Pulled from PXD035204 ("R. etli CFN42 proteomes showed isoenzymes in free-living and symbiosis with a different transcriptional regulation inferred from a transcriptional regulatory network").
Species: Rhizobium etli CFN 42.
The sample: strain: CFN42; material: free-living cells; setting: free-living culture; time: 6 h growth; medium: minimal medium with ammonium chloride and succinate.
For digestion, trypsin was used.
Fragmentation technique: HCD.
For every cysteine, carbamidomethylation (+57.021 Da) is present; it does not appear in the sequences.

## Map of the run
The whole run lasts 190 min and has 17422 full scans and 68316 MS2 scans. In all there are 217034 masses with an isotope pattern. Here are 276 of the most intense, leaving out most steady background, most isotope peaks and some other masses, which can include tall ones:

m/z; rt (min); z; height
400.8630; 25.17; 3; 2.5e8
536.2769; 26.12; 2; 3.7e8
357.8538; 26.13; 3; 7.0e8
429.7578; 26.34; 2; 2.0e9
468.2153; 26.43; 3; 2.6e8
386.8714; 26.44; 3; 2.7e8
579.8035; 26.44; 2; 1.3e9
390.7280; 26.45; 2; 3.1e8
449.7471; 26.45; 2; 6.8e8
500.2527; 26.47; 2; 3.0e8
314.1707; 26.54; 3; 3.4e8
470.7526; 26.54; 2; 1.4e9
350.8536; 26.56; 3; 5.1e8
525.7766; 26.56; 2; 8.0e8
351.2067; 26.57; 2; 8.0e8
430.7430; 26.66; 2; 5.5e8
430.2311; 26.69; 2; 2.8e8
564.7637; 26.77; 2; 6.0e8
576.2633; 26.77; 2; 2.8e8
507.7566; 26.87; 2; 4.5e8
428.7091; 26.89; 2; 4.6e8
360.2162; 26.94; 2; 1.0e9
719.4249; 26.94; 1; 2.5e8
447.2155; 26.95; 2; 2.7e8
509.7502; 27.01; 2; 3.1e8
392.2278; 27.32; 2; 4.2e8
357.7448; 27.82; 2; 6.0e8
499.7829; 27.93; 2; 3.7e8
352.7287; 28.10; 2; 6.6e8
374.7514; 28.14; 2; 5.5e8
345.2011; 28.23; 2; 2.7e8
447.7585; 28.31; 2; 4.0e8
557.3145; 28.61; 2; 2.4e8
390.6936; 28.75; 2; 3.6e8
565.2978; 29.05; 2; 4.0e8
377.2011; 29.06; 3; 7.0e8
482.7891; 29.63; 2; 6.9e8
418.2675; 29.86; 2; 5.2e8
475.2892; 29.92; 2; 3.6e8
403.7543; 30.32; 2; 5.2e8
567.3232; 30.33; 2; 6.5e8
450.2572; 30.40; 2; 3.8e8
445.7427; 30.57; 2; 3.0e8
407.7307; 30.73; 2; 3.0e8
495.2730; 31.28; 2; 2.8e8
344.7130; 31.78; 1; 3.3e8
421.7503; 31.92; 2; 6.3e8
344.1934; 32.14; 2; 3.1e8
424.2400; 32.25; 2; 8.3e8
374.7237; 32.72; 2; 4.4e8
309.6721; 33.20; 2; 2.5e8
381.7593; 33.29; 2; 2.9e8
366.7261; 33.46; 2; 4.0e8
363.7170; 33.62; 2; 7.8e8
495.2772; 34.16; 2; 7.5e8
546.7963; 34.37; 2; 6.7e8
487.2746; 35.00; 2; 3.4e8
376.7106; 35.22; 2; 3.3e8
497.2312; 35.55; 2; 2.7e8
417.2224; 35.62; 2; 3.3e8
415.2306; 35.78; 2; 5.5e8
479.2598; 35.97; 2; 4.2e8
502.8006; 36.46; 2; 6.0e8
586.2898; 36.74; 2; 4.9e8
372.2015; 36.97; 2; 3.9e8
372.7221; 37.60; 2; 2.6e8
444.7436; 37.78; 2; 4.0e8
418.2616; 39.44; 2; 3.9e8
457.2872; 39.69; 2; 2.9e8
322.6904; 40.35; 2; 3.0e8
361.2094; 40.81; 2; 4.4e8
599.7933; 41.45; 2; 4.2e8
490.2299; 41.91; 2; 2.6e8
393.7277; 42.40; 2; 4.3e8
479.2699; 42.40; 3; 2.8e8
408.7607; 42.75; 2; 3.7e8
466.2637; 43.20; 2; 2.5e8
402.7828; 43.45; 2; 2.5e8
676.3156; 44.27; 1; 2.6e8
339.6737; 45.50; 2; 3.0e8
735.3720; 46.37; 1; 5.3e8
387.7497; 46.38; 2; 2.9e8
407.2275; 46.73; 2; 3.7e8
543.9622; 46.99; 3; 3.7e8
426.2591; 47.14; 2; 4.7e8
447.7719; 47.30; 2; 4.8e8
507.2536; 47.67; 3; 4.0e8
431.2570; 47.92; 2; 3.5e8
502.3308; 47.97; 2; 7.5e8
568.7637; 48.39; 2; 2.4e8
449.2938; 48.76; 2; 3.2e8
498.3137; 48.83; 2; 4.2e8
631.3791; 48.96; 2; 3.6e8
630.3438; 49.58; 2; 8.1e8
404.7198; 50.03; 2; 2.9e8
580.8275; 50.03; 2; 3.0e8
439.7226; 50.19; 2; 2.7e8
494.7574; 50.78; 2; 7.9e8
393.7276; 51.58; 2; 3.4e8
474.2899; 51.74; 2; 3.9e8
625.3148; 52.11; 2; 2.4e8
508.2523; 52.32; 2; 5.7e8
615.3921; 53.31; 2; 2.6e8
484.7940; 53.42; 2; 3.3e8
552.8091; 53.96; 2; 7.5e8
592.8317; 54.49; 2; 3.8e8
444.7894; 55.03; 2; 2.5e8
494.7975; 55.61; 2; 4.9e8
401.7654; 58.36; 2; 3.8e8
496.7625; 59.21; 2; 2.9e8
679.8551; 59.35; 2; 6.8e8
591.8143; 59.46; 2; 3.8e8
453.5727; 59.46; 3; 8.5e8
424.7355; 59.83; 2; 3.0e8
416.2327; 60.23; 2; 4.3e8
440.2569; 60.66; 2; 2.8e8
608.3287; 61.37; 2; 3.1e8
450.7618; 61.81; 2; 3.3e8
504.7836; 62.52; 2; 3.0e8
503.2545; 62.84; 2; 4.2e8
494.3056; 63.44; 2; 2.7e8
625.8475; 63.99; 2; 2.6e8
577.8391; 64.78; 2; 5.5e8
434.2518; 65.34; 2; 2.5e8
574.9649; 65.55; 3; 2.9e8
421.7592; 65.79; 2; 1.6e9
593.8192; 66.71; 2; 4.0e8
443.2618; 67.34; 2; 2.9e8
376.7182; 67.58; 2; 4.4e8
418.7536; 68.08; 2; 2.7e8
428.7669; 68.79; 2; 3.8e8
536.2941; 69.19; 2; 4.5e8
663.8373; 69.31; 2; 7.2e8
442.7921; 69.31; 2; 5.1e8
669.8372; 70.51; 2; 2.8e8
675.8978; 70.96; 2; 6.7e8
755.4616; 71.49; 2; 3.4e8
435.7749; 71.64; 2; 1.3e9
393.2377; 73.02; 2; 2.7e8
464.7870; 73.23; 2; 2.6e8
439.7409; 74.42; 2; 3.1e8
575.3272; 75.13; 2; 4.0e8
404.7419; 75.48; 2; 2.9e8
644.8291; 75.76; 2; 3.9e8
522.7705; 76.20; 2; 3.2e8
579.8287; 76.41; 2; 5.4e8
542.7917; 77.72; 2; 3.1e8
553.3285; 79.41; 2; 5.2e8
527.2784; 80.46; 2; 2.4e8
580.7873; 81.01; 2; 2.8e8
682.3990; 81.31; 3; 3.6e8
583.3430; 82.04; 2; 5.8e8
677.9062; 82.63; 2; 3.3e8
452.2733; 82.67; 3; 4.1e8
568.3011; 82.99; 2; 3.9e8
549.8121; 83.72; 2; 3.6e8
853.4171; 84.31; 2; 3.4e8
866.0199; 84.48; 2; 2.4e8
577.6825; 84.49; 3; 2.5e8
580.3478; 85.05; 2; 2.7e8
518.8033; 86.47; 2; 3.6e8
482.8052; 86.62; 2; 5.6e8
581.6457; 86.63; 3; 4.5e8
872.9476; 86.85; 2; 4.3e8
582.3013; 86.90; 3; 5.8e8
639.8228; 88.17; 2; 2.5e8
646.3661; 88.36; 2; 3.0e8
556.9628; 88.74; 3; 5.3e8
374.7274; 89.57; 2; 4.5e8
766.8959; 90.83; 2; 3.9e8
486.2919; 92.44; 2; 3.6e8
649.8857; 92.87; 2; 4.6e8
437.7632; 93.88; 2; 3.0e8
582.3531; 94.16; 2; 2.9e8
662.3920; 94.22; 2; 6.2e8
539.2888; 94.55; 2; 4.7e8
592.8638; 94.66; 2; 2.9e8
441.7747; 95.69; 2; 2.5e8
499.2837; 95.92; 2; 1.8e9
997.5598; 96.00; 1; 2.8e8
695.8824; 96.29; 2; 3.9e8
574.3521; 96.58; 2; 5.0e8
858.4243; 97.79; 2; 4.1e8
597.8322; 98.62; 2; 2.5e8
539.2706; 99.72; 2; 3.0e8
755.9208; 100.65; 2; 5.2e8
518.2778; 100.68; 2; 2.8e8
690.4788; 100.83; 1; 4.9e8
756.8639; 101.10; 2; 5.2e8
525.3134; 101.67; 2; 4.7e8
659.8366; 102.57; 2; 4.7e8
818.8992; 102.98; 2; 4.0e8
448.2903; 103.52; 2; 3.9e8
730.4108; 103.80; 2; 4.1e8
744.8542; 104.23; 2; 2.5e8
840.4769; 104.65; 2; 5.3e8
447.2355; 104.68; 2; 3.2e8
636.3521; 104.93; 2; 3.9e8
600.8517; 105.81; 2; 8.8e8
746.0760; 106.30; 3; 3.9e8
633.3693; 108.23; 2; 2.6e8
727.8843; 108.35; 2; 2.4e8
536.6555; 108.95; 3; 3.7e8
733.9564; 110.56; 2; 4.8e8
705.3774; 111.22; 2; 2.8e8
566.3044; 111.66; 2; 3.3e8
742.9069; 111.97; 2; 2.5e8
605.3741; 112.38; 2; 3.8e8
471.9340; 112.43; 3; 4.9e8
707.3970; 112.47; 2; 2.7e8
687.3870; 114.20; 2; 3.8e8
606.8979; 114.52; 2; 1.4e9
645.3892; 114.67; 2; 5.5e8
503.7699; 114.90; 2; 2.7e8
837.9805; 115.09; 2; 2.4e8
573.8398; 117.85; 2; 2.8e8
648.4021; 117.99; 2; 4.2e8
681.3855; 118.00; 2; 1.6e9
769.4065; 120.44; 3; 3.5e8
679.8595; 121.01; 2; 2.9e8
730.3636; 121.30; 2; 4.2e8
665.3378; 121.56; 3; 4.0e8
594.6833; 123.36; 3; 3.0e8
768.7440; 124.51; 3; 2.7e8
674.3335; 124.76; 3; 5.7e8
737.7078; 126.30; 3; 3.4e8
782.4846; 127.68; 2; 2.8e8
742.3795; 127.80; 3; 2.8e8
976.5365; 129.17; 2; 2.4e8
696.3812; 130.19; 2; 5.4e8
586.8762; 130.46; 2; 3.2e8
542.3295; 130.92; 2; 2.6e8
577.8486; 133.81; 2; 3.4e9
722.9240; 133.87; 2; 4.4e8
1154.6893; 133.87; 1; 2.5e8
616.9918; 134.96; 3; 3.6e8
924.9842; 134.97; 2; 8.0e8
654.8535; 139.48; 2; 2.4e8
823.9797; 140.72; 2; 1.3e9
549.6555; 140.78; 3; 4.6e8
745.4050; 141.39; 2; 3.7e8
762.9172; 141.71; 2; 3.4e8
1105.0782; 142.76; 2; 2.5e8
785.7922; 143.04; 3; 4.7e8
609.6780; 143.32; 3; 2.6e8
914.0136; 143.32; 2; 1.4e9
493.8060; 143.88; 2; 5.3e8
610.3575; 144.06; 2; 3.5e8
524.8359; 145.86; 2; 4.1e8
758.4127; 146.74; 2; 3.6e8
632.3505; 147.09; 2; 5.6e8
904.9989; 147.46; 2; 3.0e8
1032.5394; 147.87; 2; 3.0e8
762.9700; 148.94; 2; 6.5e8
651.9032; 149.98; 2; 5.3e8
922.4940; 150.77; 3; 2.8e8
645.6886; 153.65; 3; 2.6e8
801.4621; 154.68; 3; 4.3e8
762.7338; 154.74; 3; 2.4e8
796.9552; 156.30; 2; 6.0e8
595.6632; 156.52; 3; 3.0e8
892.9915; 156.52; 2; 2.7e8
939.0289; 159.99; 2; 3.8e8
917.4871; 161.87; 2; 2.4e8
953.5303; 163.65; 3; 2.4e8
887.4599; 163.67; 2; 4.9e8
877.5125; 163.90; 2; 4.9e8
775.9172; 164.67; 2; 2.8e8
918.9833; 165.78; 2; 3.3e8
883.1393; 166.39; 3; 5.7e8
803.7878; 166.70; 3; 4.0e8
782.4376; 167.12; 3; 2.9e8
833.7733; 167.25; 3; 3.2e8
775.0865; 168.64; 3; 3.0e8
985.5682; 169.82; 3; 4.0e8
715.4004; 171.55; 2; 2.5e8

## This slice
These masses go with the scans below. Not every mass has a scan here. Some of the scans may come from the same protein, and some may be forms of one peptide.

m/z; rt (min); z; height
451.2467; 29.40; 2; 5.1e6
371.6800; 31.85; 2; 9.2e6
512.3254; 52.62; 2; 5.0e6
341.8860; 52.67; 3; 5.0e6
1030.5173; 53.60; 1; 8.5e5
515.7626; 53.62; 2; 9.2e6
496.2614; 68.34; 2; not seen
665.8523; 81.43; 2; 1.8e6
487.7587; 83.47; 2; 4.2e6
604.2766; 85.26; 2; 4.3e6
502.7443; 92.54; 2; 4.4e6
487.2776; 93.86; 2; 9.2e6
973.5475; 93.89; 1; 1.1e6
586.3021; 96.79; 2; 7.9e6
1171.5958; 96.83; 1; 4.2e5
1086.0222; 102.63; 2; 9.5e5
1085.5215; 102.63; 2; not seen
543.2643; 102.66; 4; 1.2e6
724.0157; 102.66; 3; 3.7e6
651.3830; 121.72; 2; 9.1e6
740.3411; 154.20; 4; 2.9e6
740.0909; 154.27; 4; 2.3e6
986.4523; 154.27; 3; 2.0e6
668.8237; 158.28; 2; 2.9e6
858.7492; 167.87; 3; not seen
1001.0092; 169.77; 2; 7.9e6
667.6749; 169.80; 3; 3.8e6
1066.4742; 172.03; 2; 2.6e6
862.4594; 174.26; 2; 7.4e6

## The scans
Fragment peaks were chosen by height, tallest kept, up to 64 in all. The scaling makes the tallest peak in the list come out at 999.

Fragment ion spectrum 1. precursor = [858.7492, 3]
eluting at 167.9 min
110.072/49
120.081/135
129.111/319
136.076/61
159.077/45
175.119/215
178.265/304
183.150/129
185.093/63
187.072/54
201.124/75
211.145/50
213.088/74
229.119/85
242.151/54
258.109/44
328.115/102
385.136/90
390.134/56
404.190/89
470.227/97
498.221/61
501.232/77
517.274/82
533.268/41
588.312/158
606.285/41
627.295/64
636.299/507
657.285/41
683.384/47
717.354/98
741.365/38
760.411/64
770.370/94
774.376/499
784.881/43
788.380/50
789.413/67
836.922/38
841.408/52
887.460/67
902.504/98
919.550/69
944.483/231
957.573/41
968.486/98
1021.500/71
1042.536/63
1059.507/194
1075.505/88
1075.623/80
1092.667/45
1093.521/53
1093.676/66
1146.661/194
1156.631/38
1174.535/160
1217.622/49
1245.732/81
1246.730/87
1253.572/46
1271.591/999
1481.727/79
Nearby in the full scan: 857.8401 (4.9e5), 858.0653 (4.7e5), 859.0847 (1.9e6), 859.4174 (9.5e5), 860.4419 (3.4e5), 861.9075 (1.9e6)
Ions assigned:
m/z 175.119: y1
m/z 404.190: y3
m/z 517.274: y4
m/z 588.312: y5
m/z 717.354: y6
m/z 774.376: y7
m/z 887.460: y8
m/z 944.483: y9
m/z 1059.507: y10
m/z 1174.535: y11
m/z 1271.591: y12
m/z 636.299: y12++
m/z 1481.727: y14
m/z 741.365: y14++
m/z 784.881: y15++
m/z 187.072: b2
m/z 258.109: b3
m/z 501.232: b6
m/z 788.380: b9
m/z 1093.521: b12
m/z 1253.572: y12-H2O
m/z 627.295: y12-H2O++
m/z 657.285: b8-H2O
m/z 770.370: b9-H2O
m/z 841.408: b10-H2O
m/z 1075.505: b12-H2O
m/z 159.077: a2
m/z 183.150: internal PI-CO
m/z 185.093: internal SP
m/z 201.124: internal SI
m/z 211.145: internal PI
m/z 213.088: internal PD
m/z 328.115: internal PDD
m/z 385.136: internal PDDG
m/z 498.221: internal PDDGL
m/z 120.081: imm F
Possible peptides:
- ADASGVSSIAFSPIPDDGLGEAINDR: 99%
Protein: Threonylcarbamoyl-AMP synthase (RHE_CH00899, Q2KBS6)

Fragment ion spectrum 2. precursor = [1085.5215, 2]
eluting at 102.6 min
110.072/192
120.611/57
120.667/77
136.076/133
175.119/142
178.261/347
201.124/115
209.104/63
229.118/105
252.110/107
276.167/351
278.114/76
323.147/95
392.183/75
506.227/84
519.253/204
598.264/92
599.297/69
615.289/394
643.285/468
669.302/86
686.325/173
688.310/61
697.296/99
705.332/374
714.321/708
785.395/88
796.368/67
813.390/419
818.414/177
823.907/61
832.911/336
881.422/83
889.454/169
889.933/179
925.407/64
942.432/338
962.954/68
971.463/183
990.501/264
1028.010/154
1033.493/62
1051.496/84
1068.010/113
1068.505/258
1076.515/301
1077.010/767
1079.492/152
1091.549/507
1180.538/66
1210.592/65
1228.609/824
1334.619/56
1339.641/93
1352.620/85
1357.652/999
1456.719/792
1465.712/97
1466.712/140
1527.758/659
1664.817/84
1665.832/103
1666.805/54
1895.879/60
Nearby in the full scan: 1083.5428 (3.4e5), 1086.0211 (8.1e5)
Ions assigned:
m/z 175.119: y1
m/z 276.167: y2
m/z 519.253: y4
m/z 705.332: y5
m/z 818.414: y6
m/z 889.454: y7
m/z 990.501: y8
m/z 1091.549: y9
m/z 1228.609: y10
m/z 1357.652: y11
m/z 1456.719: y12
m/z 1527.758: y13
m/z 1664.817: y14
m/z 832.911: y14++
m/z 889.933: y15++
m/z 971.463: y16++
m/z 1028.010: y17++
m/z 229.118: b2
m/z 392.183: b3
m/z 506.227: b4
m/z 643.285: b5
m/z 714.321: b6
m/z 813.390: b7
m/z 942.432: b8
m/z 1079.492: b9
m/z 1180.538: b10
m/z 1352.620: b12
m/z 1465.712: b13
m/z 688.310: y5-NH3
m/z 1210.592: y10-H2O
m/z 1339.641: y11-H2O
m/z 823.907: y14-H2O++
m/z 881.422: y15-NH3++
m/z 962.954: y16-NH3++
m/z 697.296: b6-NH3
m/z 796.368: b7-NH3
m/z 925.407: b8-NH3
m/z 1334.619: b12-H2O
m/z 201.124: a2
m/z 615.289: a5
m/z 686.325: a6
m/z 785.395: a7
m/z 1051.496: a9
m/z 1076.515: parent-H2O++
m/z 1077.010: parent-NH3++
m/z 209.104: internal HA
m/z 252.110: internal NH
m/z 278.114: internal YN
m/z 323.147: internal NHA
m/z 110.072: imm H
m/z 136.076: imm Y
m/z 1466.712: b13 iso1
m/z 1665.832: y14 iso1
Possible peptides:
- DIYNHAVEHTTAIWNETR: 99%
Protein: Probable phosphinothricin acetyltransferase (Antibiotic resistance) protein (RHE_CH01235, Q2KAU6)

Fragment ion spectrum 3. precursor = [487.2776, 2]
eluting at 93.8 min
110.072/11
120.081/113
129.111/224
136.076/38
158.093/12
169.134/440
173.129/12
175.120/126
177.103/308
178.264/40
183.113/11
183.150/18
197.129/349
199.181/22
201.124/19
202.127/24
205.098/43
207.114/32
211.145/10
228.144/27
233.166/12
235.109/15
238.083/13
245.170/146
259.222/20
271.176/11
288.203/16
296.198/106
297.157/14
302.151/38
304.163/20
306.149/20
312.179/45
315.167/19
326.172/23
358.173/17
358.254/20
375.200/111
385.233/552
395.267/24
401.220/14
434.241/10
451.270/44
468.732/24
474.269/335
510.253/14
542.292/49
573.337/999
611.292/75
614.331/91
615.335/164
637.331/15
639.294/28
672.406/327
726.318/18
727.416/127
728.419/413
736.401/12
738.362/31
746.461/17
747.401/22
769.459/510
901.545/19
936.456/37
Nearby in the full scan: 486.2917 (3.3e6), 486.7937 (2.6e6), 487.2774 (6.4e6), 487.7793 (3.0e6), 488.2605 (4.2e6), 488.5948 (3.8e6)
Ions assigned:
m/z 175.120: y1
m/z 304.163: y2
m/z 375.200: y3
m/z 474.269: y4
m/z 573.337: y5
m/z 672.406: y6
m/z 769.459: y7
m/z 385.233: y7++
m/z 205.098: b2
m/z 302.151: b3
m/z 401.220: b4
m/z 158.093: y1-NH3
m/z 358.173: y3-NH3
m/z 177.103: a2
m/z 169.134: internal PV-CO
m/z 197.129: internal PV
m/z 296.198: internal PVV
m/z 395.267: internal PVVV
m/z 120.081: imm F
Possible peptides:
- GFPVVVAER: 99%
Protein: Probable phosphinothricin acetyltransferase (Antibiotic resistance) protein (RHE_CH01235, Q2KAU6)

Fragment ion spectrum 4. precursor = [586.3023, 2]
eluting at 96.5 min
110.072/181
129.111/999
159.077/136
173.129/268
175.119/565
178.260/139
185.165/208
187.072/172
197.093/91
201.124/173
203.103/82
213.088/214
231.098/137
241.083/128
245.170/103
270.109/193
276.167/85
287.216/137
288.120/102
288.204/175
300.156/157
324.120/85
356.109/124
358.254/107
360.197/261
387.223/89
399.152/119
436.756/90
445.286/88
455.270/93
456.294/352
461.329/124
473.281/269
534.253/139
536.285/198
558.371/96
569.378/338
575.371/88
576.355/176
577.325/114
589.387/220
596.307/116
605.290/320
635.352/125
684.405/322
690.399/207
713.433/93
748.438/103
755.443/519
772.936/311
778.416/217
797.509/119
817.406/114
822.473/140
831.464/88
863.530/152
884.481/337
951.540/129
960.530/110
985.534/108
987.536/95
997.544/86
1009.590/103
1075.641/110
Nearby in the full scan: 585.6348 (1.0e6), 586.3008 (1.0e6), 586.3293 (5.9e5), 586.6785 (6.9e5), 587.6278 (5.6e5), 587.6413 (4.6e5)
Ions assigned:
m/z 175.119: y1
m/z 288.204: y2
m/z 456.294: y4
m/z 569.378: y5
m/z 684.405: y6
m/z 755.443: y7
m/z 884.481: y8
m/z 985.534: y9
m/z 187.072: b2
m/z 288.120: b3
m/z 270.109: b3-H2O
m/z 399.152: b4-H2O
m/z 159.077: a2
m/z 300.156: internal ADL
Possible peptides:
- DATEADLPAIR: 99%
Protein: Probable phosphinothricin acetyltransferase (Antibiotic resistance) protein (RHE_CH01235, Q2KAU6)

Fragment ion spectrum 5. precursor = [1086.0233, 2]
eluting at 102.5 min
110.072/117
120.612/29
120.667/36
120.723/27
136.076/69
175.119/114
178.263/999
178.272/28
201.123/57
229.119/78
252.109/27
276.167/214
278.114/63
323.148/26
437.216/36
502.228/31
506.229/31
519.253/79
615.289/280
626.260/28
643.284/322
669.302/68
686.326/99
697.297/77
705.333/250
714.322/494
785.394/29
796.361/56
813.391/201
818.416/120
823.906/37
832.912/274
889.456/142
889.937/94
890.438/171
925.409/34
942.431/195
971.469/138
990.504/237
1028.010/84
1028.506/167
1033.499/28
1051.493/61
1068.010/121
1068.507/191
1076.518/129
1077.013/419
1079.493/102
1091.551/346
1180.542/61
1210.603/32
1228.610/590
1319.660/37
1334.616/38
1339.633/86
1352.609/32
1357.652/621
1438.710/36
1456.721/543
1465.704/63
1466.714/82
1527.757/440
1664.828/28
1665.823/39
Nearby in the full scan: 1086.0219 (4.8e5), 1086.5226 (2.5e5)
Ions assigned:
m/z 175.119: y1
m/z 276.167: y2
m/z 519.253: y4
m/z 705.333: y5
m/z 818.416: y6
m/z 889.456: y7
m/z 990.504: y8
m/z 1091.551: y9
m/z 1228.610: y10
m/z 1357.652: y11
m/z 1456.721: y12
m/z 1527.757: y13
m/z 1664.828: y14
m/z 832.912: y14++
m/z 889.937: y15++
m/z 971.469: y16++
m/z 1028.010: y17++
m/z 229.119: b2
m/z 506.229: b4
m/z 643.284: b5
m/z 714.322: b6
m/z 813.391: b7
m/z 942.431: b8
m/z 1079.493: b9
m/z 1180.542: b10
m/z 1465.704: b13
m/z 502.228: y4-NH3
m/z 1210.603: y10-H2O
m/z 1339.633: y11-H2O
m/z 1438.710: y12-H2O
m/z 823.906: y14-H2O++
m/z 626.260: b5-NH3
m/z 697.297: b6-NH3
m/z 796.361: b7-NH3
m/z 925.409: b8-NH3
m/z 1334.616: b12-H2O
m/z 201.123: a2
m/z 615.289: a5
m/z 686.326: a6
m/z 785.394: a7
m/z 1051.493: a9
m/z 1076.518: parent-H2O++
m/z 1077.013: parent-NH3++
m/z 252.109: internal NH
m/z 278.114: internal YN
m/z 323.148: internal NHA
m/z 437.216: internal HAVE
m/z 110.072: imm H
m/z 136.076: imm Y
m/z 890.438: y15++ iso1
m/z 1028.506: y17++ iso1
m/z 1466.714: b13 iso1
m/z 1665.823: y14 iso1
Possible peptides:
- DIYNHAVEHTTAIWNETR selected as M+1: 99%
Protein: Probable phosphinothricin acetyltransferase (Antibiotic resistance) protein (RHE_CH01235, Q2KAU6)

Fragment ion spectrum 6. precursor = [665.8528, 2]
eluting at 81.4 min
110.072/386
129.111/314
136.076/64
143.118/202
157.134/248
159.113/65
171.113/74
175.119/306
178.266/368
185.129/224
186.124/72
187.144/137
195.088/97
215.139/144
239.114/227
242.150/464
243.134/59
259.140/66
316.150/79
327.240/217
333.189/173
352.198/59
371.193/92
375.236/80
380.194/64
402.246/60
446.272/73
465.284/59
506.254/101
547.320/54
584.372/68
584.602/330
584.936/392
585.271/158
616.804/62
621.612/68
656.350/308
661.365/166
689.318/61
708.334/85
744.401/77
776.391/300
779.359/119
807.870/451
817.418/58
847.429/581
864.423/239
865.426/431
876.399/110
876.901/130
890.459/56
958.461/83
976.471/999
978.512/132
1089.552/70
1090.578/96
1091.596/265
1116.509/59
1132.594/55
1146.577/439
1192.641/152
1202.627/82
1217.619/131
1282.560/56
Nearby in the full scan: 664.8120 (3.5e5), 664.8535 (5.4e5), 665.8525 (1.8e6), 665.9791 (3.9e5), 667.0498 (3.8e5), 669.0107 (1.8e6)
Ions assigned:
m/z 175.119: y1
m/z 375.236: y3
m/z 446.272: y4
m/z 547.320: y5
m/z 661.365: y6
m/z 776.391: y7
m/z 847.429: y8
m/z 976.471: y9
m/z 1089.552: y10
m/z 1146.577: y11
m/z 1217.619: y12
m/z 185.129: b2
m/z 242.150: b3
m/z 958.461: y9-H2O
m/z 157.134: a2
m/z 371.193: internal AGIE
Possible peptides:
- IAGIEADNTASIR: 99%
Protein: Probable phosphinothricin acetyltransferase (Antibiotic resistance) protein (RHE_CH01235, Q2KAU6)

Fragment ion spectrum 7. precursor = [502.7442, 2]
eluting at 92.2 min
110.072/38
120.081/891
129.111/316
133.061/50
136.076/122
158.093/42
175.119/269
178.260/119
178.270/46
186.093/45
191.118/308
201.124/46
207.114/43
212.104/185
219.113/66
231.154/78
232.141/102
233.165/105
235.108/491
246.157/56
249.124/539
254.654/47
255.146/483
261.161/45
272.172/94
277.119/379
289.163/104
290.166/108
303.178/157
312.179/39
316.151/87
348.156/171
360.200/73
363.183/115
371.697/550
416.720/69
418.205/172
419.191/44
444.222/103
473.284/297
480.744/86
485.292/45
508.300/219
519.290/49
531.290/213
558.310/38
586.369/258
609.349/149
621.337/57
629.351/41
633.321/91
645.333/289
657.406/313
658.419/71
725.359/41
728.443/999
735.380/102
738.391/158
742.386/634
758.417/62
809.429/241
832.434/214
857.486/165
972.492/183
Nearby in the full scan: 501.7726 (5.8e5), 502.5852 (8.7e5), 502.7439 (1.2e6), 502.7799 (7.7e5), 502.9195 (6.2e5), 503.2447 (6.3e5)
Ions assigned:
m/z 175.119: y1
m/z 232.141: y2
m/z 303.178: y3
m/z 418.205: y4
m/z 531.290: y5
m/z 645.333: y6
m/z 742.386: y7
m/z 371.697: y7++
m/z 158.093: y1-NH3
m/z 725.359: y7-NH3
m/z 363.183: y7-NH3++
m/z 235.108: a2
m/z 120.081: imm F
Possible peptides:
- DFPNIDAGR: 99%
Protein: Acyl-homoserine-lactone synthase (cinI, Q2K652)
Another precursor seems to contribute: FEAAILNAR, 2+, precursor 502.78. Ions: y2 246.157, b2 277.119, b3 348.156, y3 360.200, b4 419.191, y4 473.284, y5 586.369, y6 657.406, y7 728.443, y8 857.486

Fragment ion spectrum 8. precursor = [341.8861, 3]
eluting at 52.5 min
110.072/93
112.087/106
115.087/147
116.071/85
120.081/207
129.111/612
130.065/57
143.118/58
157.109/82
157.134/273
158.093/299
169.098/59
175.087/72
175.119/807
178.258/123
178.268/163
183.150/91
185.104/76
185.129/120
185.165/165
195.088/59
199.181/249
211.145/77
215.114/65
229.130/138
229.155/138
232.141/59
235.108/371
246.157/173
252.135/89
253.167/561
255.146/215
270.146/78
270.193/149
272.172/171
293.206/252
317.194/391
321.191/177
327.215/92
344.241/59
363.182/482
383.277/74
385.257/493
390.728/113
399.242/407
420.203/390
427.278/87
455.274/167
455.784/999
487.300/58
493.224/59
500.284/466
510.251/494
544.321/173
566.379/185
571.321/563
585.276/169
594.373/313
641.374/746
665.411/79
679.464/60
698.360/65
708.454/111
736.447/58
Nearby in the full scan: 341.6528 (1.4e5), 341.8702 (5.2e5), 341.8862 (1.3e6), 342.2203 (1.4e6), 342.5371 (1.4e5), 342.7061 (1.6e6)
Ions assigned:
m/z 175.119: y1
m/z 246.157: y2
m/z 317.194: y3
m/z 487.300: y5
m/z 544.321: y6
m/z 641.374: y7
m/z 321.191: y7++
m/z 399.242: y8++
m/z 455.784: y9++
m/z 383.277: b3
m/z 594.373: b6
m/z 157.109: y1-H2O
m/z 158.093: y1-NH3
m/z 229.130: y2-NH3
m/z 390.728: y8-NH3++
m/z 199.181: a2
m/z 566.379: a6
m/z 112.087: imm R-NH3
Possible peptides:
- LLRPGGLAAR: 99%
Protein: Threonylcarbamoyl-AMP synthase (RHE_CH00899, Q2KBS6)

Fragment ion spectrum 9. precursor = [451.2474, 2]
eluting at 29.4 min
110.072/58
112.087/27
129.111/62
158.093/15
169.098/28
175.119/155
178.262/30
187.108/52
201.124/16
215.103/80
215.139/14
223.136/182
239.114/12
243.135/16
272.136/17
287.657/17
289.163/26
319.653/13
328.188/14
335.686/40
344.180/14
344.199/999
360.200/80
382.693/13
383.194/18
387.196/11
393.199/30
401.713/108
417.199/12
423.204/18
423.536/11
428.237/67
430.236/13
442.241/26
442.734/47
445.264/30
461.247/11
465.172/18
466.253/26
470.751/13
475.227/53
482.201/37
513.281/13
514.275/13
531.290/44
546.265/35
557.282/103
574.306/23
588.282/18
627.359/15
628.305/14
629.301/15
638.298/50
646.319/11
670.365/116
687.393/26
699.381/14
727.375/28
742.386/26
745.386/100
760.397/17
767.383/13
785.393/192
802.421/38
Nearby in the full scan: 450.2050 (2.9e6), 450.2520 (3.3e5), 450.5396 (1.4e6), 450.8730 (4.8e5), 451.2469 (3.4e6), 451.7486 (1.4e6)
Ions assigned:
m/z 175.119: y1
m/z 445.264: y3
m/z 574.306: y4
m/z 287.657: y4++
m/z 687.393: y5
m/z 344.199: y5++
m/z 802.421: y6
m/z 401.713: y6++
m/z 215.103: b2
m/z 328.188: b3
m/z 727.375: b6
m/z 158.093: y1-NH3
m/z 428.237: y3-NH3
m/z 557.282: y4-NH3
m/z 670.365: y5-NH3
m/z 335.686: y5-NH3++
m/z 785.393: y6-NH3
m/z 393.199: y6-NH3++
m/z 187.108: a2
m/z 699.381: a6
m/z 442.241: parent-H2O++
m/z 442.734: parent-NH3++
m/z 215.139: internal LE-CO
m/z 243.135: internal LE
m/z 513.281: internal LENR
m/z 112.087: imm R-NH3
Possible peptides:
- VDLENRR: 98%
Protein: Probable phosphinothricin acetyltransferase (Antibiotic resistance) protein (RHE_CH01235, Q2KAU6)

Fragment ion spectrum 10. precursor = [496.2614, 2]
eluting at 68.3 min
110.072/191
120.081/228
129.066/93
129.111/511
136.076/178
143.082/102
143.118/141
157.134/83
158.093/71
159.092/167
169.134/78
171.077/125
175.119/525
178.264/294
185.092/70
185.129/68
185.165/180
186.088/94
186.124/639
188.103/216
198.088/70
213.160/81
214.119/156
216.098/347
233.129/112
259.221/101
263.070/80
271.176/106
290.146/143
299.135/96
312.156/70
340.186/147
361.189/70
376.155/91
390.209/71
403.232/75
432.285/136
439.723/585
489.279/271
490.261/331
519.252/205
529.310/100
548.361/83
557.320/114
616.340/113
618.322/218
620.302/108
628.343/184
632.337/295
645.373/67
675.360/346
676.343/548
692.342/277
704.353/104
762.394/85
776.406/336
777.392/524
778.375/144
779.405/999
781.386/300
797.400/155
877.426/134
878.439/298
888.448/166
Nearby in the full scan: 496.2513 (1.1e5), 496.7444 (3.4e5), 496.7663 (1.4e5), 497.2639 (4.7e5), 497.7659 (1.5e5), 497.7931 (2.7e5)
Ions assigned:
m/z 175.119: y1
m/z 290.146: y4++
m/z 676.343: y5
m/z 777.392: y6
m/z 878.439: y7
m/z 439.723: y7++
m/z 158.093: y1-NH3
m/z 120.081: imm F
Possible peptides:
- ITTPFQER: 35%
- GAGIGEALM(+15.99)R selected as M+1: 25%
More than one peptide fits the precursor and some of the fragments.
Protein: HTH-type transcriptional regulator TtuA (RHE_CH03860, Q2K3I0), if the peptide is right

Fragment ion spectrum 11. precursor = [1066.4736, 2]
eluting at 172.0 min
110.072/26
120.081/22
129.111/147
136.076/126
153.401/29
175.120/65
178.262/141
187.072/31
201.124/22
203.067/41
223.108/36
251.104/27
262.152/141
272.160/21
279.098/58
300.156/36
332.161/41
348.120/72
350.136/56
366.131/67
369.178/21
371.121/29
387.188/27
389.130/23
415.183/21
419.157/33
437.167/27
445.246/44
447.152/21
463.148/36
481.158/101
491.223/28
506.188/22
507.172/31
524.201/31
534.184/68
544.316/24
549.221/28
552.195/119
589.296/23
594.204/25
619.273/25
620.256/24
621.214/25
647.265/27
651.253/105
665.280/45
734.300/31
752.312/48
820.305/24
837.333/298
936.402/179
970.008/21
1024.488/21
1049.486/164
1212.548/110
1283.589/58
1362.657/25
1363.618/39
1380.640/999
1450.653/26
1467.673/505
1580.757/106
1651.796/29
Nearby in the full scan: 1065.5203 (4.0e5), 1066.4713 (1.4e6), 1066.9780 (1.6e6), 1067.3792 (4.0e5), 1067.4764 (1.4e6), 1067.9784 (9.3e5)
Ions assigned:
m/z 175.120: y1
m/z 262.152: y2
m/z 491.223: y4
m/z 651.253: y5
m/z 837.333: y6
m/z 936.402: y7
m/z 1049.486: y8
m/z 1212.548: y9
m/z 1283.589: y10
m/z 1380.640: y11
m/z 1467.673: y12
m/z 1580.757: y13
m/z 1651.796: y14
m/z 203.067: b2
m/z 366.131: b3
m/z 481.158: b4
m/z 552.195: b5
m/z 665.280: b6
m/z 752.312: b7
m/z 820.305: y6-NH3
m/z 1363.618: y11-NH3
m/z 1450.653: y12-NH3
m/z 348.120: b3-H2O
m/z 463.148: b4-H2O
m/z 534.184: b5-H2O
m/z 647.265: b6-H2O
m/z 734.300: b7-H2O
m/z 524.201: a5
m/z 187.072: internal DA
m/z 201.124: internal LS
m/z 223.108: internal SY-CO
m/z 251.104: internal SY
m/z 272.160: internal ALS
m/z 279.098: internal YD
m/z 300.156: internal DAL
m/z 332.161: internal PAY
m/z 350.136: internal YDA
m/z 387.188: internal DALS
m/z 437.167: internal SYDA
m/z 445.246: internal PAYL
m/z 544.316: internal PAYLV
m/z 136.076: imm Y
Possible peptides:
- DSYDALSPAYLVWCNDSR: 99%
Protein: Acyl-homoserine-lactone synthase (cinI, Q2K652)

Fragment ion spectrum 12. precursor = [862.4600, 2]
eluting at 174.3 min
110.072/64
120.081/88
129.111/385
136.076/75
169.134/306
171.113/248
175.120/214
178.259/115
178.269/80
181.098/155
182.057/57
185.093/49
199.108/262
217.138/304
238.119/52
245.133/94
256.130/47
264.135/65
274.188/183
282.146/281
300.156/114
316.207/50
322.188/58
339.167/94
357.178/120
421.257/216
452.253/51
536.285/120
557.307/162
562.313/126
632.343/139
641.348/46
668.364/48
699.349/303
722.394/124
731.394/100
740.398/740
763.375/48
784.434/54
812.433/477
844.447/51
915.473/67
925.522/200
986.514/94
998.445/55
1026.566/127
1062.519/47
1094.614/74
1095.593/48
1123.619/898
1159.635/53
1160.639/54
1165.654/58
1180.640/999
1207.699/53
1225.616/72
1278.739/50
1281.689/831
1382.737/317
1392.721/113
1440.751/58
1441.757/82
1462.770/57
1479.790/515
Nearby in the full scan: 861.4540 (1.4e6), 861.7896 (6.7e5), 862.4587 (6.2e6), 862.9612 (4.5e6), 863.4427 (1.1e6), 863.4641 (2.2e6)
Ions assigned:
m/z 175.120: y1
m/z 322.188: y2
m/z 421.257: y3
m/z 536.285: y4
m/z 699.349: y5
m/z 812.433: y6
m/z 925.522: y7
m/z 1026.566: y8
m/z 1123.619: y9
m/z 562.313: y9++
m/z 1180.640: y10
m/z 1281.689: y11
m/z 641.348: y11++
m/z 1382.737: y12
m/z 1479.790: y13
m/z 740.398: y13++
m/z 245.133: b2
m/z 632.343: y11-H2O++
m/z 1462.770: y13-NH3
m/z 731.394: y13-H2O++
m/z 217.138: a2
m/z 171.113: internal PT-CO
m/z 181.098: internal PT-H2O
m/z 199.108: internal PT
m/z 238.119: internal TGP-H2O
m/z 256.130: internal TGP
m/z 282.146: internal PTT-H2O
m/z 300.156: internal PTT
m/z 357.178: internal PTTG
m/z 120.081: imm F
m/z 136.076: imm Y
Possible peptides:
- LMPTTGPTLLYDVFR: 99%
Protein: Acyl-homoserine-lactone synthase (cinI, Q2K652)

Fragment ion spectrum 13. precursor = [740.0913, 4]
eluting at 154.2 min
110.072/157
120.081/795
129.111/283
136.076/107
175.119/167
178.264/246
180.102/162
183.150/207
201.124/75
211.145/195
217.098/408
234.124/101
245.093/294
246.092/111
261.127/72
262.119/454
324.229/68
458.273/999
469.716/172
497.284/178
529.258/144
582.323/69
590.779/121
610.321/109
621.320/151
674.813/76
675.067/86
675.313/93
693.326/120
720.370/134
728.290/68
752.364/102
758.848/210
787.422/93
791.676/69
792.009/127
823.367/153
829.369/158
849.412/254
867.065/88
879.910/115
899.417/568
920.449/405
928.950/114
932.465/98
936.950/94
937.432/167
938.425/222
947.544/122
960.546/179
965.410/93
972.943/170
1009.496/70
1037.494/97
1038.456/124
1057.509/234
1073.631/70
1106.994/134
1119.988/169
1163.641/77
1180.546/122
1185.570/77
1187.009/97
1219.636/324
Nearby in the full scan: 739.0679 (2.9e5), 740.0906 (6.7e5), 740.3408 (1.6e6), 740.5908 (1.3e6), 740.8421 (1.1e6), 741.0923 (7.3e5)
Ions assigned:
m/z 175.119: y1
m/z 458.273: y4
m/z 720.370: y6
m/z 849.412: y7
m/z 920.449: y8
m/z 1057.509: y9
m/z 529.258: y9++
m/z 1185.570: y10
m/z 693.326: y12++
m/z 758.848: y13++
m/z 823.367: y14++
m/z 879.910: y15++
m/z 937.432: y16++
m/z 972.943: y17++
m/z 1038.456: y18++
m/z 1106.994: y19++
m/z 1187.009: y20++
m/z 791.676: y20+++
m/z 829.369: y21+++
m/z 867.065: y22+++
m/z 674.813: y23++++
m/z 262.119: b2
m/z 245.093: b2-NH3
m/z 234.124: a2
m/z 183.150: internal PL-CO
m/z 211.145: internal PL
m/z 324.229: internal PLI
m/z 621.320: internal PLICH
m/z 752.364: internal PLICHM
m/z 110.072: imm H
m/z 120.081: imm F
m/z 675.067: y23++++ iso1
m/z 675.313: y23++++ iso2
m/z 792.009: y20+++ iso1
Possible peptides:
- FNPLICHMADLEMAEQHAEFDPVSR: 99%
Protein: Threonylcarbamoyl-AMP synthase (RHE_CH00899, Q2KBS6)

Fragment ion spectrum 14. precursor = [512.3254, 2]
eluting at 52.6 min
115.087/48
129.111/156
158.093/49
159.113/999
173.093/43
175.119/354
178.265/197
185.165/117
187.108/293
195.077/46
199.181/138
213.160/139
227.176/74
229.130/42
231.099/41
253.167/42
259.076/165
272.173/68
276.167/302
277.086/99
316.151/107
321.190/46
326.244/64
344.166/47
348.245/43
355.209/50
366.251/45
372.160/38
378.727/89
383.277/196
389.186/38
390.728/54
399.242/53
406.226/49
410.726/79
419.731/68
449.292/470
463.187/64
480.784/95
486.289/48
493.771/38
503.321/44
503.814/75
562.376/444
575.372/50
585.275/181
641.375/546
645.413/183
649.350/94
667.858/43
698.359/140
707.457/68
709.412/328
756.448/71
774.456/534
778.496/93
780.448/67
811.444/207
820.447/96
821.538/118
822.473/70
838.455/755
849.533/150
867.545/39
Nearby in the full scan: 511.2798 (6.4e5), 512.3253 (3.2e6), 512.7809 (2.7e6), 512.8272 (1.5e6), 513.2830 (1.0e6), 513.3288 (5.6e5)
Same neutral mass as scan 8, in a different charge state and at about the same time. Shared peaks include scan 8's b3, y1, y7, y7++ and y8++.
Ions assigned:
m/z 175.119: y1
m/z 641.375: y7
m/z 321.190: y7++
m/z 399.242: y8++
m/z 227.176: b2
m/z 383.277: b3
m/z 707.457: b7
m/z 778.496: b8
m/z 849.533: b9
m/z 158.093: y1-NH3
m/z 229.130: y2-NH3
m/z 780.448: y8-NH3
m/z 390.728: y8-NH3++
m/z 366.251: b3-NH3
m/z 199.181: a2
m/z 821.538: a9
m/z 503.321: parent-H2O++
m/z 503.814: parent-NH3++
Possible peptides:
- LLRPGGLAAR: 99%
Protein: Threonylcarbamoyl-AMP synthase (RHE_CH00899, Q2KBS6)

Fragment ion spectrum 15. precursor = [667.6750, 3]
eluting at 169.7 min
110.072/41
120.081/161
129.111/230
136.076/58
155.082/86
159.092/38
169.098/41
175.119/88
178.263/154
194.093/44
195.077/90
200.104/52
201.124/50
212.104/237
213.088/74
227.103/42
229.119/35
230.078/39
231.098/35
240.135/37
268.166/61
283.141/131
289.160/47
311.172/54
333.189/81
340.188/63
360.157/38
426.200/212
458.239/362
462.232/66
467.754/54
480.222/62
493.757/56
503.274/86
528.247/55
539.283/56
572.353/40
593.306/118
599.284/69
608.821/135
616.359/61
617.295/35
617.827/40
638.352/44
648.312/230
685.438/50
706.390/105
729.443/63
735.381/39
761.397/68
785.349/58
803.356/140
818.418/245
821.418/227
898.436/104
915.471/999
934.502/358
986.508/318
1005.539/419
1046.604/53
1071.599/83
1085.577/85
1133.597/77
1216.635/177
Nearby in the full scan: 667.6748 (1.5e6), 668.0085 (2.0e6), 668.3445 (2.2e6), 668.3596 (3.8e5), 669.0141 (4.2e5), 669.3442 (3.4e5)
Ions assigned:
m/z 175.119: y1
m/z 333.189: y3
m/z 462.232: y4
m/z 648.312: y5
m/z 761.397: y6
m/z 818.418: y7
m/z 915.471: y8
m/z 458.239: y8++
m/z 986.508: y9
m/z 493.757: y9++
m/z 1085.577: y10
m/z 231.098: b2
m/z 617.295: b6
m/z 803.356: b8
m/z 213.088: b2-H2O
m/z 360.157: b3-H2O
m/z 528.247: b5-H2O
m/z 599.284: b6-H2O
m/z 785.349: b8-H2O
m/z 898.436: b9-H2O
m/z 155.082: internal PG
m/z 169.098: internal PA
m/z 201.124: internal DL-CO
m/z 229.119: internal DL
m/z 240.135: internal PAA
m/z 268.166: internal VAP
m/z 311.172: internal PAAA
m/z 426.200: internal PAAAD
m/z 539.283: internal PAAADL
m/z 120.081: imm F
m/z 159.092: imm W
Possible peptides:
- ETFPAAADLVAPGIWEGTR: 99%
Protein: Acyl-homoserine-lactone synthase (cinI, Q2K652)

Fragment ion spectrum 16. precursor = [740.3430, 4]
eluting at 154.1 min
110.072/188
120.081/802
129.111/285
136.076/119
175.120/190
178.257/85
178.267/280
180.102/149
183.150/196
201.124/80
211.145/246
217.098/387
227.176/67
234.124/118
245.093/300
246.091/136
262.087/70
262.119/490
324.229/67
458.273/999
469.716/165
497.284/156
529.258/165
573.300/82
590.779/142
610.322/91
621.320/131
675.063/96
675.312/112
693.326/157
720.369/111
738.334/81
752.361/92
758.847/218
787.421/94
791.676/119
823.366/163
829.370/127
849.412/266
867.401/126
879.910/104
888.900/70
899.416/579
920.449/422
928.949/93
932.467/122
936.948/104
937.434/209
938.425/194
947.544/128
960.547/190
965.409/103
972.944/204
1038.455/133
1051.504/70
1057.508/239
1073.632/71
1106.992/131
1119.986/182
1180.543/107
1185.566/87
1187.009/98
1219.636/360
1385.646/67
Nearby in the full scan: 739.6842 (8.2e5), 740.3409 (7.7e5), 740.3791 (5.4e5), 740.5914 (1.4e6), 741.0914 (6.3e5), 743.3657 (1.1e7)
Ions assigned:
m/z 175.120: y1
m/z 458.273: y4
m/z 573.300: y5
m/z 720.369: y6
m/z 849.412: y7
m/z 920.449: y8
m/z 1057.508: y9
m/z 529.258: y9++
m/z 1185.566: y10
m/z 1385.646: y12
m/z 693.326: y12++
m/z 758.847: y13++
m/z 823.366: y14++
m/z 879.910: y15++
m/z 937.434: y16++
m/z 972.944: y17++
m/z 1038.455: y18++
m/z 1106.992: y19++
m/z 738.334: y19+++
m/z 1187.009: y20++
m/z 791.676: y20+++
m/z 829.370: y21+++
m/z 262.119: b2
m/z 245.093: b2-NH3
m/z 234.124: a2
m/z 183.150: internal PL-CO
m/z 211.145: internal PL
m/z 227.176: internal LI
m/z 324.229: internal PLI
m/z 621.320: internal PLICH
m/z 752.361: internal PLICHM
m/z 110.072: imm H
m/z 120.081: imm F
Possible peptides:
- FNPLICHMADLEMAEQHAEFDPVSR selected as M+1: 99%
Protein: Threonylcarbamoyl-AMP synthase (RHE_CH00899, Q2KBS6)

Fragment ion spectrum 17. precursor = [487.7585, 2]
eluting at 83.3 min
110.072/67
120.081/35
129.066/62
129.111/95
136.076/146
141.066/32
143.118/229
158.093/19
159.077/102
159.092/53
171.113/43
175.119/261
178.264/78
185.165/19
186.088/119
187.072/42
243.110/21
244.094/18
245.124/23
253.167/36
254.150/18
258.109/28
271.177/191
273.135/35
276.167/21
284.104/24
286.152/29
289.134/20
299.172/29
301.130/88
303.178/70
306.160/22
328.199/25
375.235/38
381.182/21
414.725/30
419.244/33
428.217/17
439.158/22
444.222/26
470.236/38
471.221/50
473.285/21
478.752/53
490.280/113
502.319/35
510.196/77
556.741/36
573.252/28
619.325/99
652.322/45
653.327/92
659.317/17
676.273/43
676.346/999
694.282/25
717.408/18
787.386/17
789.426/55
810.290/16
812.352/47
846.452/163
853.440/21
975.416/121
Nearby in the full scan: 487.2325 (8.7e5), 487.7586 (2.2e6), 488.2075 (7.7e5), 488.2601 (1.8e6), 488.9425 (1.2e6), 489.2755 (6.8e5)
Ions assigned:
m/z 175.119: y1
m/z 306.160: y2
m/z 419.244: y3
m/z 490.280: y4
m/z 619.325: y5
m/z 676.346: y6
m/z 789.426: y7
m/z 846.452: y8
m/z 129.066: b2
m/z 186.088: b3
m/z 299.172: b4
m/z 289.134: y2-NH3
m/z 659.317: y6-NH3
m/z 414.725: y8-H2O++
m/z 158.093: a3
m/z 271.177: a4
m/z 478.752: parent-H2O++
m/z 143.118: internal GI-CO
m/z 159.077: internal GE-CO
m/z 171.113: internal GI
m/z 187.072: internal GE
m/z 258.109: internal GEA
Possible peptides:
- GAGIGEALMR: 99%
Protein: Probable phosphinothricin acetyltransferase (Antibiotic resistance) protein (RHE_CH01235, Q2KAU6)

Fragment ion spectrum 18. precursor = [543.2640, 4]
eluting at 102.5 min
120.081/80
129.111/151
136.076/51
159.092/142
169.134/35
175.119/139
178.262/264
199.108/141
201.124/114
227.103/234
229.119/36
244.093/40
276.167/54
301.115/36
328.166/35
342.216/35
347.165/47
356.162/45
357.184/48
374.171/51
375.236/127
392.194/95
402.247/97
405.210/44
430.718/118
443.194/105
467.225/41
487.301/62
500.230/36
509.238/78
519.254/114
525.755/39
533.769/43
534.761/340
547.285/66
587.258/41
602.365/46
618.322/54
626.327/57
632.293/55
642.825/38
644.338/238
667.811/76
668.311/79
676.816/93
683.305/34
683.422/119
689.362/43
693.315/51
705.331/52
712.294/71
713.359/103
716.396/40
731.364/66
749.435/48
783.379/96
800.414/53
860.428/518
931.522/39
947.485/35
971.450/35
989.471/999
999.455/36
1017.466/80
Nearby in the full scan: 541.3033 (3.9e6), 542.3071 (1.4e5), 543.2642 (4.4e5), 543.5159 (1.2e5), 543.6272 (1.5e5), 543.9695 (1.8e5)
Same neutral mass as scan 2, in a different charge state and at about the same time. Recurring here: scan 2's b2, y1, y2, y4 and y5.
Ions assigned:
m/z 175.119: y1
m/z 276.167: y2
m/z 405.210: y3
m/z 519.254: y4
m/z 705.331: y5
m/z 229.119: b2
m/z 676.816: b12++
m/z 632.293: b16+++
m/z 800.414: y6-H2O
m/z 374.171: b3-H2O
m/z 667.811: b12-H2O++
m/z 201.124: a2
m/z 467.225: internal VEHT
m/z 136.076: imm Y
m/z 159.092: imm W
m/z 668.311: b12-H2O++ iso1
Possible peptides:
- DIYNHAVEHTTAIWNETR: 90%
Protein: Probable phosphinothricin acetyltransferase (Antibiotic resistance) protein (RHE_CH01235, Q2KAU6)

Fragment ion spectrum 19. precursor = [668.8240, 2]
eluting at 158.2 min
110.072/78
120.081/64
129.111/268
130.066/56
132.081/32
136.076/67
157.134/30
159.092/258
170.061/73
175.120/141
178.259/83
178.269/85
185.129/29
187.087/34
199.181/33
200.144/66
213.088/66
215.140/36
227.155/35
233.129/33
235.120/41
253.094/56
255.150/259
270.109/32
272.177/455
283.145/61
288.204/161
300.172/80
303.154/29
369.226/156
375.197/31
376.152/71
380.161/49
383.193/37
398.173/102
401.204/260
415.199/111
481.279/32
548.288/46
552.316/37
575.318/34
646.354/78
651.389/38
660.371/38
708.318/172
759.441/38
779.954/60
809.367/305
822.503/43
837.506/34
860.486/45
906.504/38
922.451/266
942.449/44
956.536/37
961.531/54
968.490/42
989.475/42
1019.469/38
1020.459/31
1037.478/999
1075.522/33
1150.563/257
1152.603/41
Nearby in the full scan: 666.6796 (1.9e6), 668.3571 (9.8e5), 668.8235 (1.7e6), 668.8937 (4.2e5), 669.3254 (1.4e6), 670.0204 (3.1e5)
Ions assigned:
m/z 175.120: y1
m/z 288.204: y2
m/z 548.288: y4
m/z 708.318: y5
m/z 809.367: y6
m/z 922.451: y7
m/z 1037.478: y8
m/z 1150.563: y9
m/z 300.172: b2
m/z 415.199: b3
m/z 1019.469: y8-H2O
m/z 1020.459: y8-NH3
m/z 272.177: a2
m/z 215.140: internal LT
m/z 159.092: imm W
Possible peptides:
- WLDLTCMELR: 99%
Protein: Probable phosphinothricin acetyltransferase (Antibiotic resistance) protein (RHE_CH01235, Q2KAU6)

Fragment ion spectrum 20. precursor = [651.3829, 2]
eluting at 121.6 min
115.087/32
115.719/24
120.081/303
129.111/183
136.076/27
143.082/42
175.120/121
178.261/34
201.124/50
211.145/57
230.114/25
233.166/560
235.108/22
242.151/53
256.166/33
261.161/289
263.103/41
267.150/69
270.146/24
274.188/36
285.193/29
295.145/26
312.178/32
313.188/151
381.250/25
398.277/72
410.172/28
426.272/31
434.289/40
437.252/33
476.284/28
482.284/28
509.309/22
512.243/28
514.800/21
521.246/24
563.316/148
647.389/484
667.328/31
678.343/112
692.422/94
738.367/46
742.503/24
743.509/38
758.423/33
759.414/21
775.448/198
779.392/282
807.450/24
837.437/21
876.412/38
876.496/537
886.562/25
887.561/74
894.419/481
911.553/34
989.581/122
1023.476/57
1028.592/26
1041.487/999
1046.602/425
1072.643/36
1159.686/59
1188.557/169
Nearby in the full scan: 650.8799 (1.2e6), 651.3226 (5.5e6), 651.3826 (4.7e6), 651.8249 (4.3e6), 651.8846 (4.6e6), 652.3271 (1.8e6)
Ions assigned:
m/z 175.120: y1
m/z 274.188: y2
m/z 437.252: y3
m/z 647.389: y5
m/z 775.448: y6
m/z 876.496: y7
m/z 989.581: y8
m/z 1046.602: y9
m/z 1159.686: y10
m/z 143.082: b2
m/z 256.166: b3
m/z 313.188: b4
m/z 426.272: b5
m/z 758.423: y6-NH3
m/z 514.800: y9-H2O++
m/z 509.309: b6-H2O
m/z 115.087: a2
m/z 285.193: a4
m/z 398.277: a5
m/z 242.151: internal ALG
m/z 136.076: imm Y
Possible peptides:
- AALGLTQPLYVR: 99%
Protein: Acyl-homoserine-lactone synthase (cinI, Q2K652)
Another precursor seems to contribute: IFFDTDSTSIR, 2+, precursor 651.32. Ions: b2 261.161, y4 476.284, y5 563.316, y6 678.343, y7 779.392, y8 894.419, y9 1041.487, y10 1188.557

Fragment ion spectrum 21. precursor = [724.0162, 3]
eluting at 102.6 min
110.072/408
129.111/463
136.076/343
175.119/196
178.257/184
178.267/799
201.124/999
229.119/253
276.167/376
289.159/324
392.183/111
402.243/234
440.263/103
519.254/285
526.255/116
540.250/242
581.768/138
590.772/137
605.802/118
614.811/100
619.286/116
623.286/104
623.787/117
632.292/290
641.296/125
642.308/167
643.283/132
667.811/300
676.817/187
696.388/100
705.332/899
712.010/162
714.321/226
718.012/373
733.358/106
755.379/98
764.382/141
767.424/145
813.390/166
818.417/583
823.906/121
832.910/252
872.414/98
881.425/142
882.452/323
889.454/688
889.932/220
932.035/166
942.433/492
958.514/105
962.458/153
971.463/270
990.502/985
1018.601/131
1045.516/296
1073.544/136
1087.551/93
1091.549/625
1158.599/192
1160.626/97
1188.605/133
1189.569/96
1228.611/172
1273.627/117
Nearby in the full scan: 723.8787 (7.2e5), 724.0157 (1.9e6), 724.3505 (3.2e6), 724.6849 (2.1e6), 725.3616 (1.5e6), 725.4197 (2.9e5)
Same neutral mass as scan 18, at another charge and at about the same time. Recurring here: that scan's b2, b12++, y1, y2, y4 and y5.
Ions assigned:
m/z 175.119: y1
m/z 276.167: y2
m/z 519.254: y4
m/z 705.332: y5
m/z 818.417: y6
m/z 889.454: y7
m/z 990.502: y8
m/z 1091.549: y9
m/z 1228.611: y10
m/z 614.811: y10++
m/z 764.382: y13++
m/z 832.910: y14++
m/z 889.932: y15++
m/z 971.463: y16++
m/z 229.119: b2
m/z 392.183: b3
m/z 643.283: b5
m/z 714.321: b6
m/z 813.390: b7
m/z 942.433: b8
m/z 540.250: b9++
m/z 590.772: b10++
m/z 641.296: b11++
m/z 676.817: b12++
m/z 733.358: b13++
m/z 1073.544: y9-H2O
m/z 605.802: y10-H2O++
m/z 755.379: y13-H2O++
m/z 823.906: y14-H2O++
m/z 881.425: y15-NH3++
m/z 962.458: y16-H2O++
m/z 581.768: b10-H2O++
m/z 632.292: b11-H2O++
m/z 667.811: b12-H2O++
m/z 201.124: a2
m/z 718.012: parent-H2O+++
m/z 110.072: imm H
m/z 136.076: imm Y
Possible peptides:
- DIYNHAVEHTTAIWNETR: 99%
Protein: Probable phosphinothricin acetyltransferase (Antibiotic resistance) protein (RHE_CH01235, Q2KAU6)

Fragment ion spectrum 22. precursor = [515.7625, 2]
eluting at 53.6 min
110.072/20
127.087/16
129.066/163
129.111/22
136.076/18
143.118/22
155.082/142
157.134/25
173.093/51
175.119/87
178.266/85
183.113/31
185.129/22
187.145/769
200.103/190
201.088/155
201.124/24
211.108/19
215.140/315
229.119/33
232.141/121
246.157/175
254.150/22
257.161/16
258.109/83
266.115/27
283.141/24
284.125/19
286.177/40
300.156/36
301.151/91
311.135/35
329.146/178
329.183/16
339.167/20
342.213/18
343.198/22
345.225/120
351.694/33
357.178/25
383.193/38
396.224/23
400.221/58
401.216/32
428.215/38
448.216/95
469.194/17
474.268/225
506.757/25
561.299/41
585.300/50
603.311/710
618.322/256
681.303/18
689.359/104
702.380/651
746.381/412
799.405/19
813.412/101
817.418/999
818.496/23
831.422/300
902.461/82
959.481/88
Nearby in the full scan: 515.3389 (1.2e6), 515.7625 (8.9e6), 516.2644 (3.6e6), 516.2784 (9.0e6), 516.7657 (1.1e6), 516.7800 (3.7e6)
Ions assigned:
m/z 175.119: y1
m/z 232.141: y2
m/z 345.225: y3
m/z 474.268: y4
m/z 603.311: y5
m/z 702.380: y6
m/z 351.694: y6++
m/z 831.422: y7
m/z 902.461: y8
m/z 959.481: y9
m/z 129.066: b2
m/z 200.103: b3
m/z 329.146: b4
m/z 428.215: b5
m/z 585.300: y5-H2O
m/z 813.412: y7-H2O
m/z 311.135: b4-H2O
m/z 301.151: a4
m/z 400.221: a5
m/z 506.757: parent-H2O++
m/z 173.093: internal AE-CO
m/z 201.088: internal AE
m/z 201.124: internal EV-CO
m/z 211.108: internal EV-H2O
m/z 229.119: internal EV
m/z 258.109: internal GAE
m/z 300.156: internal AEV
m/z 357.178: internal GAEV
Possible peptides:
- AGAEVEELGR: 99%
Protein: Acyl-homoserine-lactone synthase (cinI, Q2K652)
Another precursor seems to contribute: TLAGAGISDAR, 2+, precursor 516.28. Ions: b2 215.140, y2 246.157, b3 286.177, b4 343.198, y4 448.216, y5 561.299, y6 618.322, y7 689.359, y8 746.381, y9 817.418

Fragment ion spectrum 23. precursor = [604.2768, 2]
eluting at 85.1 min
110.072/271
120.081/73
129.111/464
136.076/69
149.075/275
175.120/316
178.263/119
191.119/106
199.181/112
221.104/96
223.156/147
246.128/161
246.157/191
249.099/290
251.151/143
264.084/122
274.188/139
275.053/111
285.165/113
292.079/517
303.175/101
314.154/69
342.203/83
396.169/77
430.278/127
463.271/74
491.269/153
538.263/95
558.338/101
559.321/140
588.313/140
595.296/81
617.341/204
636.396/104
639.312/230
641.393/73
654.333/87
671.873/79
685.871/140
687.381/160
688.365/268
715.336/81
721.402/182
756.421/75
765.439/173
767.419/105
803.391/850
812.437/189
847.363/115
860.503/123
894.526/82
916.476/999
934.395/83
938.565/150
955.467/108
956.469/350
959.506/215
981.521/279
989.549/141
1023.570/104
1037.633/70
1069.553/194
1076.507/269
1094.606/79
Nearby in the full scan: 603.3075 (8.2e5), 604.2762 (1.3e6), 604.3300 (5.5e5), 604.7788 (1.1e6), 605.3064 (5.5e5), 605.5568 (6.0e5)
Ions assigned:
m/z 175.120: y1
m/z 246.157: y2
m/z 430.278: y4
m/z 559.321: y5
m/z 688.365: y6
m/z 803.391: y7
m/z 916.476: y8
m/z 1076.507: y9
m/z 292.079: b2
m/z 264.084: a2
Possible peptides:
- MCIDEEAIAR: 99%
Protein: Acyl-homoserine-lactone synthase (cinI, Q2K652)

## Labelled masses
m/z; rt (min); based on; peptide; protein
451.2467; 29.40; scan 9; VDLENRR; Probable phosphinothricin acetyltransferase (Antibiotic resistance) protein (Q2KAU6)
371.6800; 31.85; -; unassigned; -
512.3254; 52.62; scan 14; LLRPGGLAAR; Threonylcarbamoyl-AMP synthase (Q2KBS6)
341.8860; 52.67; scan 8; LLRPGGLAAR; Threonylcarbamoyl-AMP synthase (Q2KBS6)
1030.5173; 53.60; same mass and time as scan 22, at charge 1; AGAEVEELGR; cinI
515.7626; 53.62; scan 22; AGAEVEELGR; cinI
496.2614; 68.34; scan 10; ITTPFQER (only a guess); HTH-type transcriptional regulator TtuA (Q2K3I0), if the peptide is right
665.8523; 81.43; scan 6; IAGIEADNTASIR; Probable phosphinothricin acetyltransferase (Antibiotic resistance) protein (Q2KAU6)
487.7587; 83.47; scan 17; GAGIGEALMR; Probable phosphinothricin acetyltransferase (Antibiotic resistance) protein (Q2KAU6)
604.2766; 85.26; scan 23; MCIDEEAIAR; cinI
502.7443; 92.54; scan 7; DFPNIDAGR; cinI
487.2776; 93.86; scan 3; GFPVVVAER; Probable phosphinothricin acetyltransferase (Antibiotic resistance) protein (Q2KAU6)
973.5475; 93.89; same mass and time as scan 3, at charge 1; GFPVVVAER; Probable phosphinothricin acetyltransferase (Antibiotic resistance) protein (Q2KAU6)
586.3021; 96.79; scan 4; DATEADLPAIR; Probable phosphinothricin acetyltransferase (Antibiotic resistance) protein (Q2KAU6)
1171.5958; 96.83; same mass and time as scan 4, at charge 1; DATEADLPAIR; Probable phosphinothricin acetyltransferase (Antibiotic resistance) protein (Q2KAU6)
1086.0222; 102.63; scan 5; DIYNHAVEHTTAIWNETR selected as M+1; Probable phosphinothricin acetyltransferase (Antibiotic resistance) protein (Q2KAU6)
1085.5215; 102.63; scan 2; DIYNHAVEHTTAIWNETR; Probable phosphinothricin acetyltransferase (Antibiotic resistance) protein (Q2KAU6)
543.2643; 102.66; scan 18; DIYNHAVEHTTAIWNETR; Probable phosphinothricin acetyltransferase (Antibiotic resistance) protein (Q2KAU6)
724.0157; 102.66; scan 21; DIYNHAVEHTTAIWNETR; Probable phosphinothricin acetyltransferase (Antibiotic resistance) protein (Q2KAU6)
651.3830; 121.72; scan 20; AALGLTQPLYVR; cinI
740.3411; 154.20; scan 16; FNPLICHMADLEMAEQHAEFDPVSR selected as M+1; Threonylcarbamoyl-AMP synthase (Q2KBS6)
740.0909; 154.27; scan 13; FNPLICHMADLEMAEQHAEFDPVSR; Threonylcarbamoyl-AMP synthase (Q2KBS6)
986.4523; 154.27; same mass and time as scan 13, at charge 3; FNPLICHMADLEMAEQHAEFDPVSR; Threonylcarbamoyl-AMP synthase (Q2KBS6)
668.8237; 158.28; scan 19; WLDLTCMELR; Probable phosphinothricin acetyltransferase (Antibiotic resistance) protein (Q2KAU6)
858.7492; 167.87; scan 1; ADASGVSSIAFSPIPDDGLGEAINDR; Threonylcarbamoyl-AMP synthase (Q2KBS6)
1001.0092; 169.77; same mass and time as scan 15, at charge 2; ETFPAAADLVAPGIWEGTR; cinI
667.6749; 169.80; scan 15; ETFPAAADLVAPGIWEGTR; cinI
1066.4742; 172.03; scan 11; DSYDALSPAYLVWCNDSR; cinI
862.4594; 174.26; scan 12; LMPTTGPTLLYDVFR; cinI

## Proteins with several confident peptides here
- Scans 1, 8, 13, 14 and 16: 3 peptides of Threonylcarbamoyl-AMP synthase (RHE_CH00899, Q2KBS6). These scans cover residues 70-94, 202-211 and 300-325 of its 336 residues.
- Scans 2, 3, 4, 5, 6, 9, 17, 18, 19 and 21: 7 peptides of Probable phosphinothricin acetyltransferase (Antibiotic resistance) protein (RHE_CH01235, Q2KAU6). These scans cover residues 9-44, 54-62, 97-106, 121-133 and 156-165 of its 171 residues.
- Scans 7, 11, 12, 15, 20, 22 and 23: 7 peptides of Acyl-homoserine-lactone synthase (cinI, Q2K652). These scans cover residues 45-62, 71-123, 159-168 and 194-205 of its 221 residues.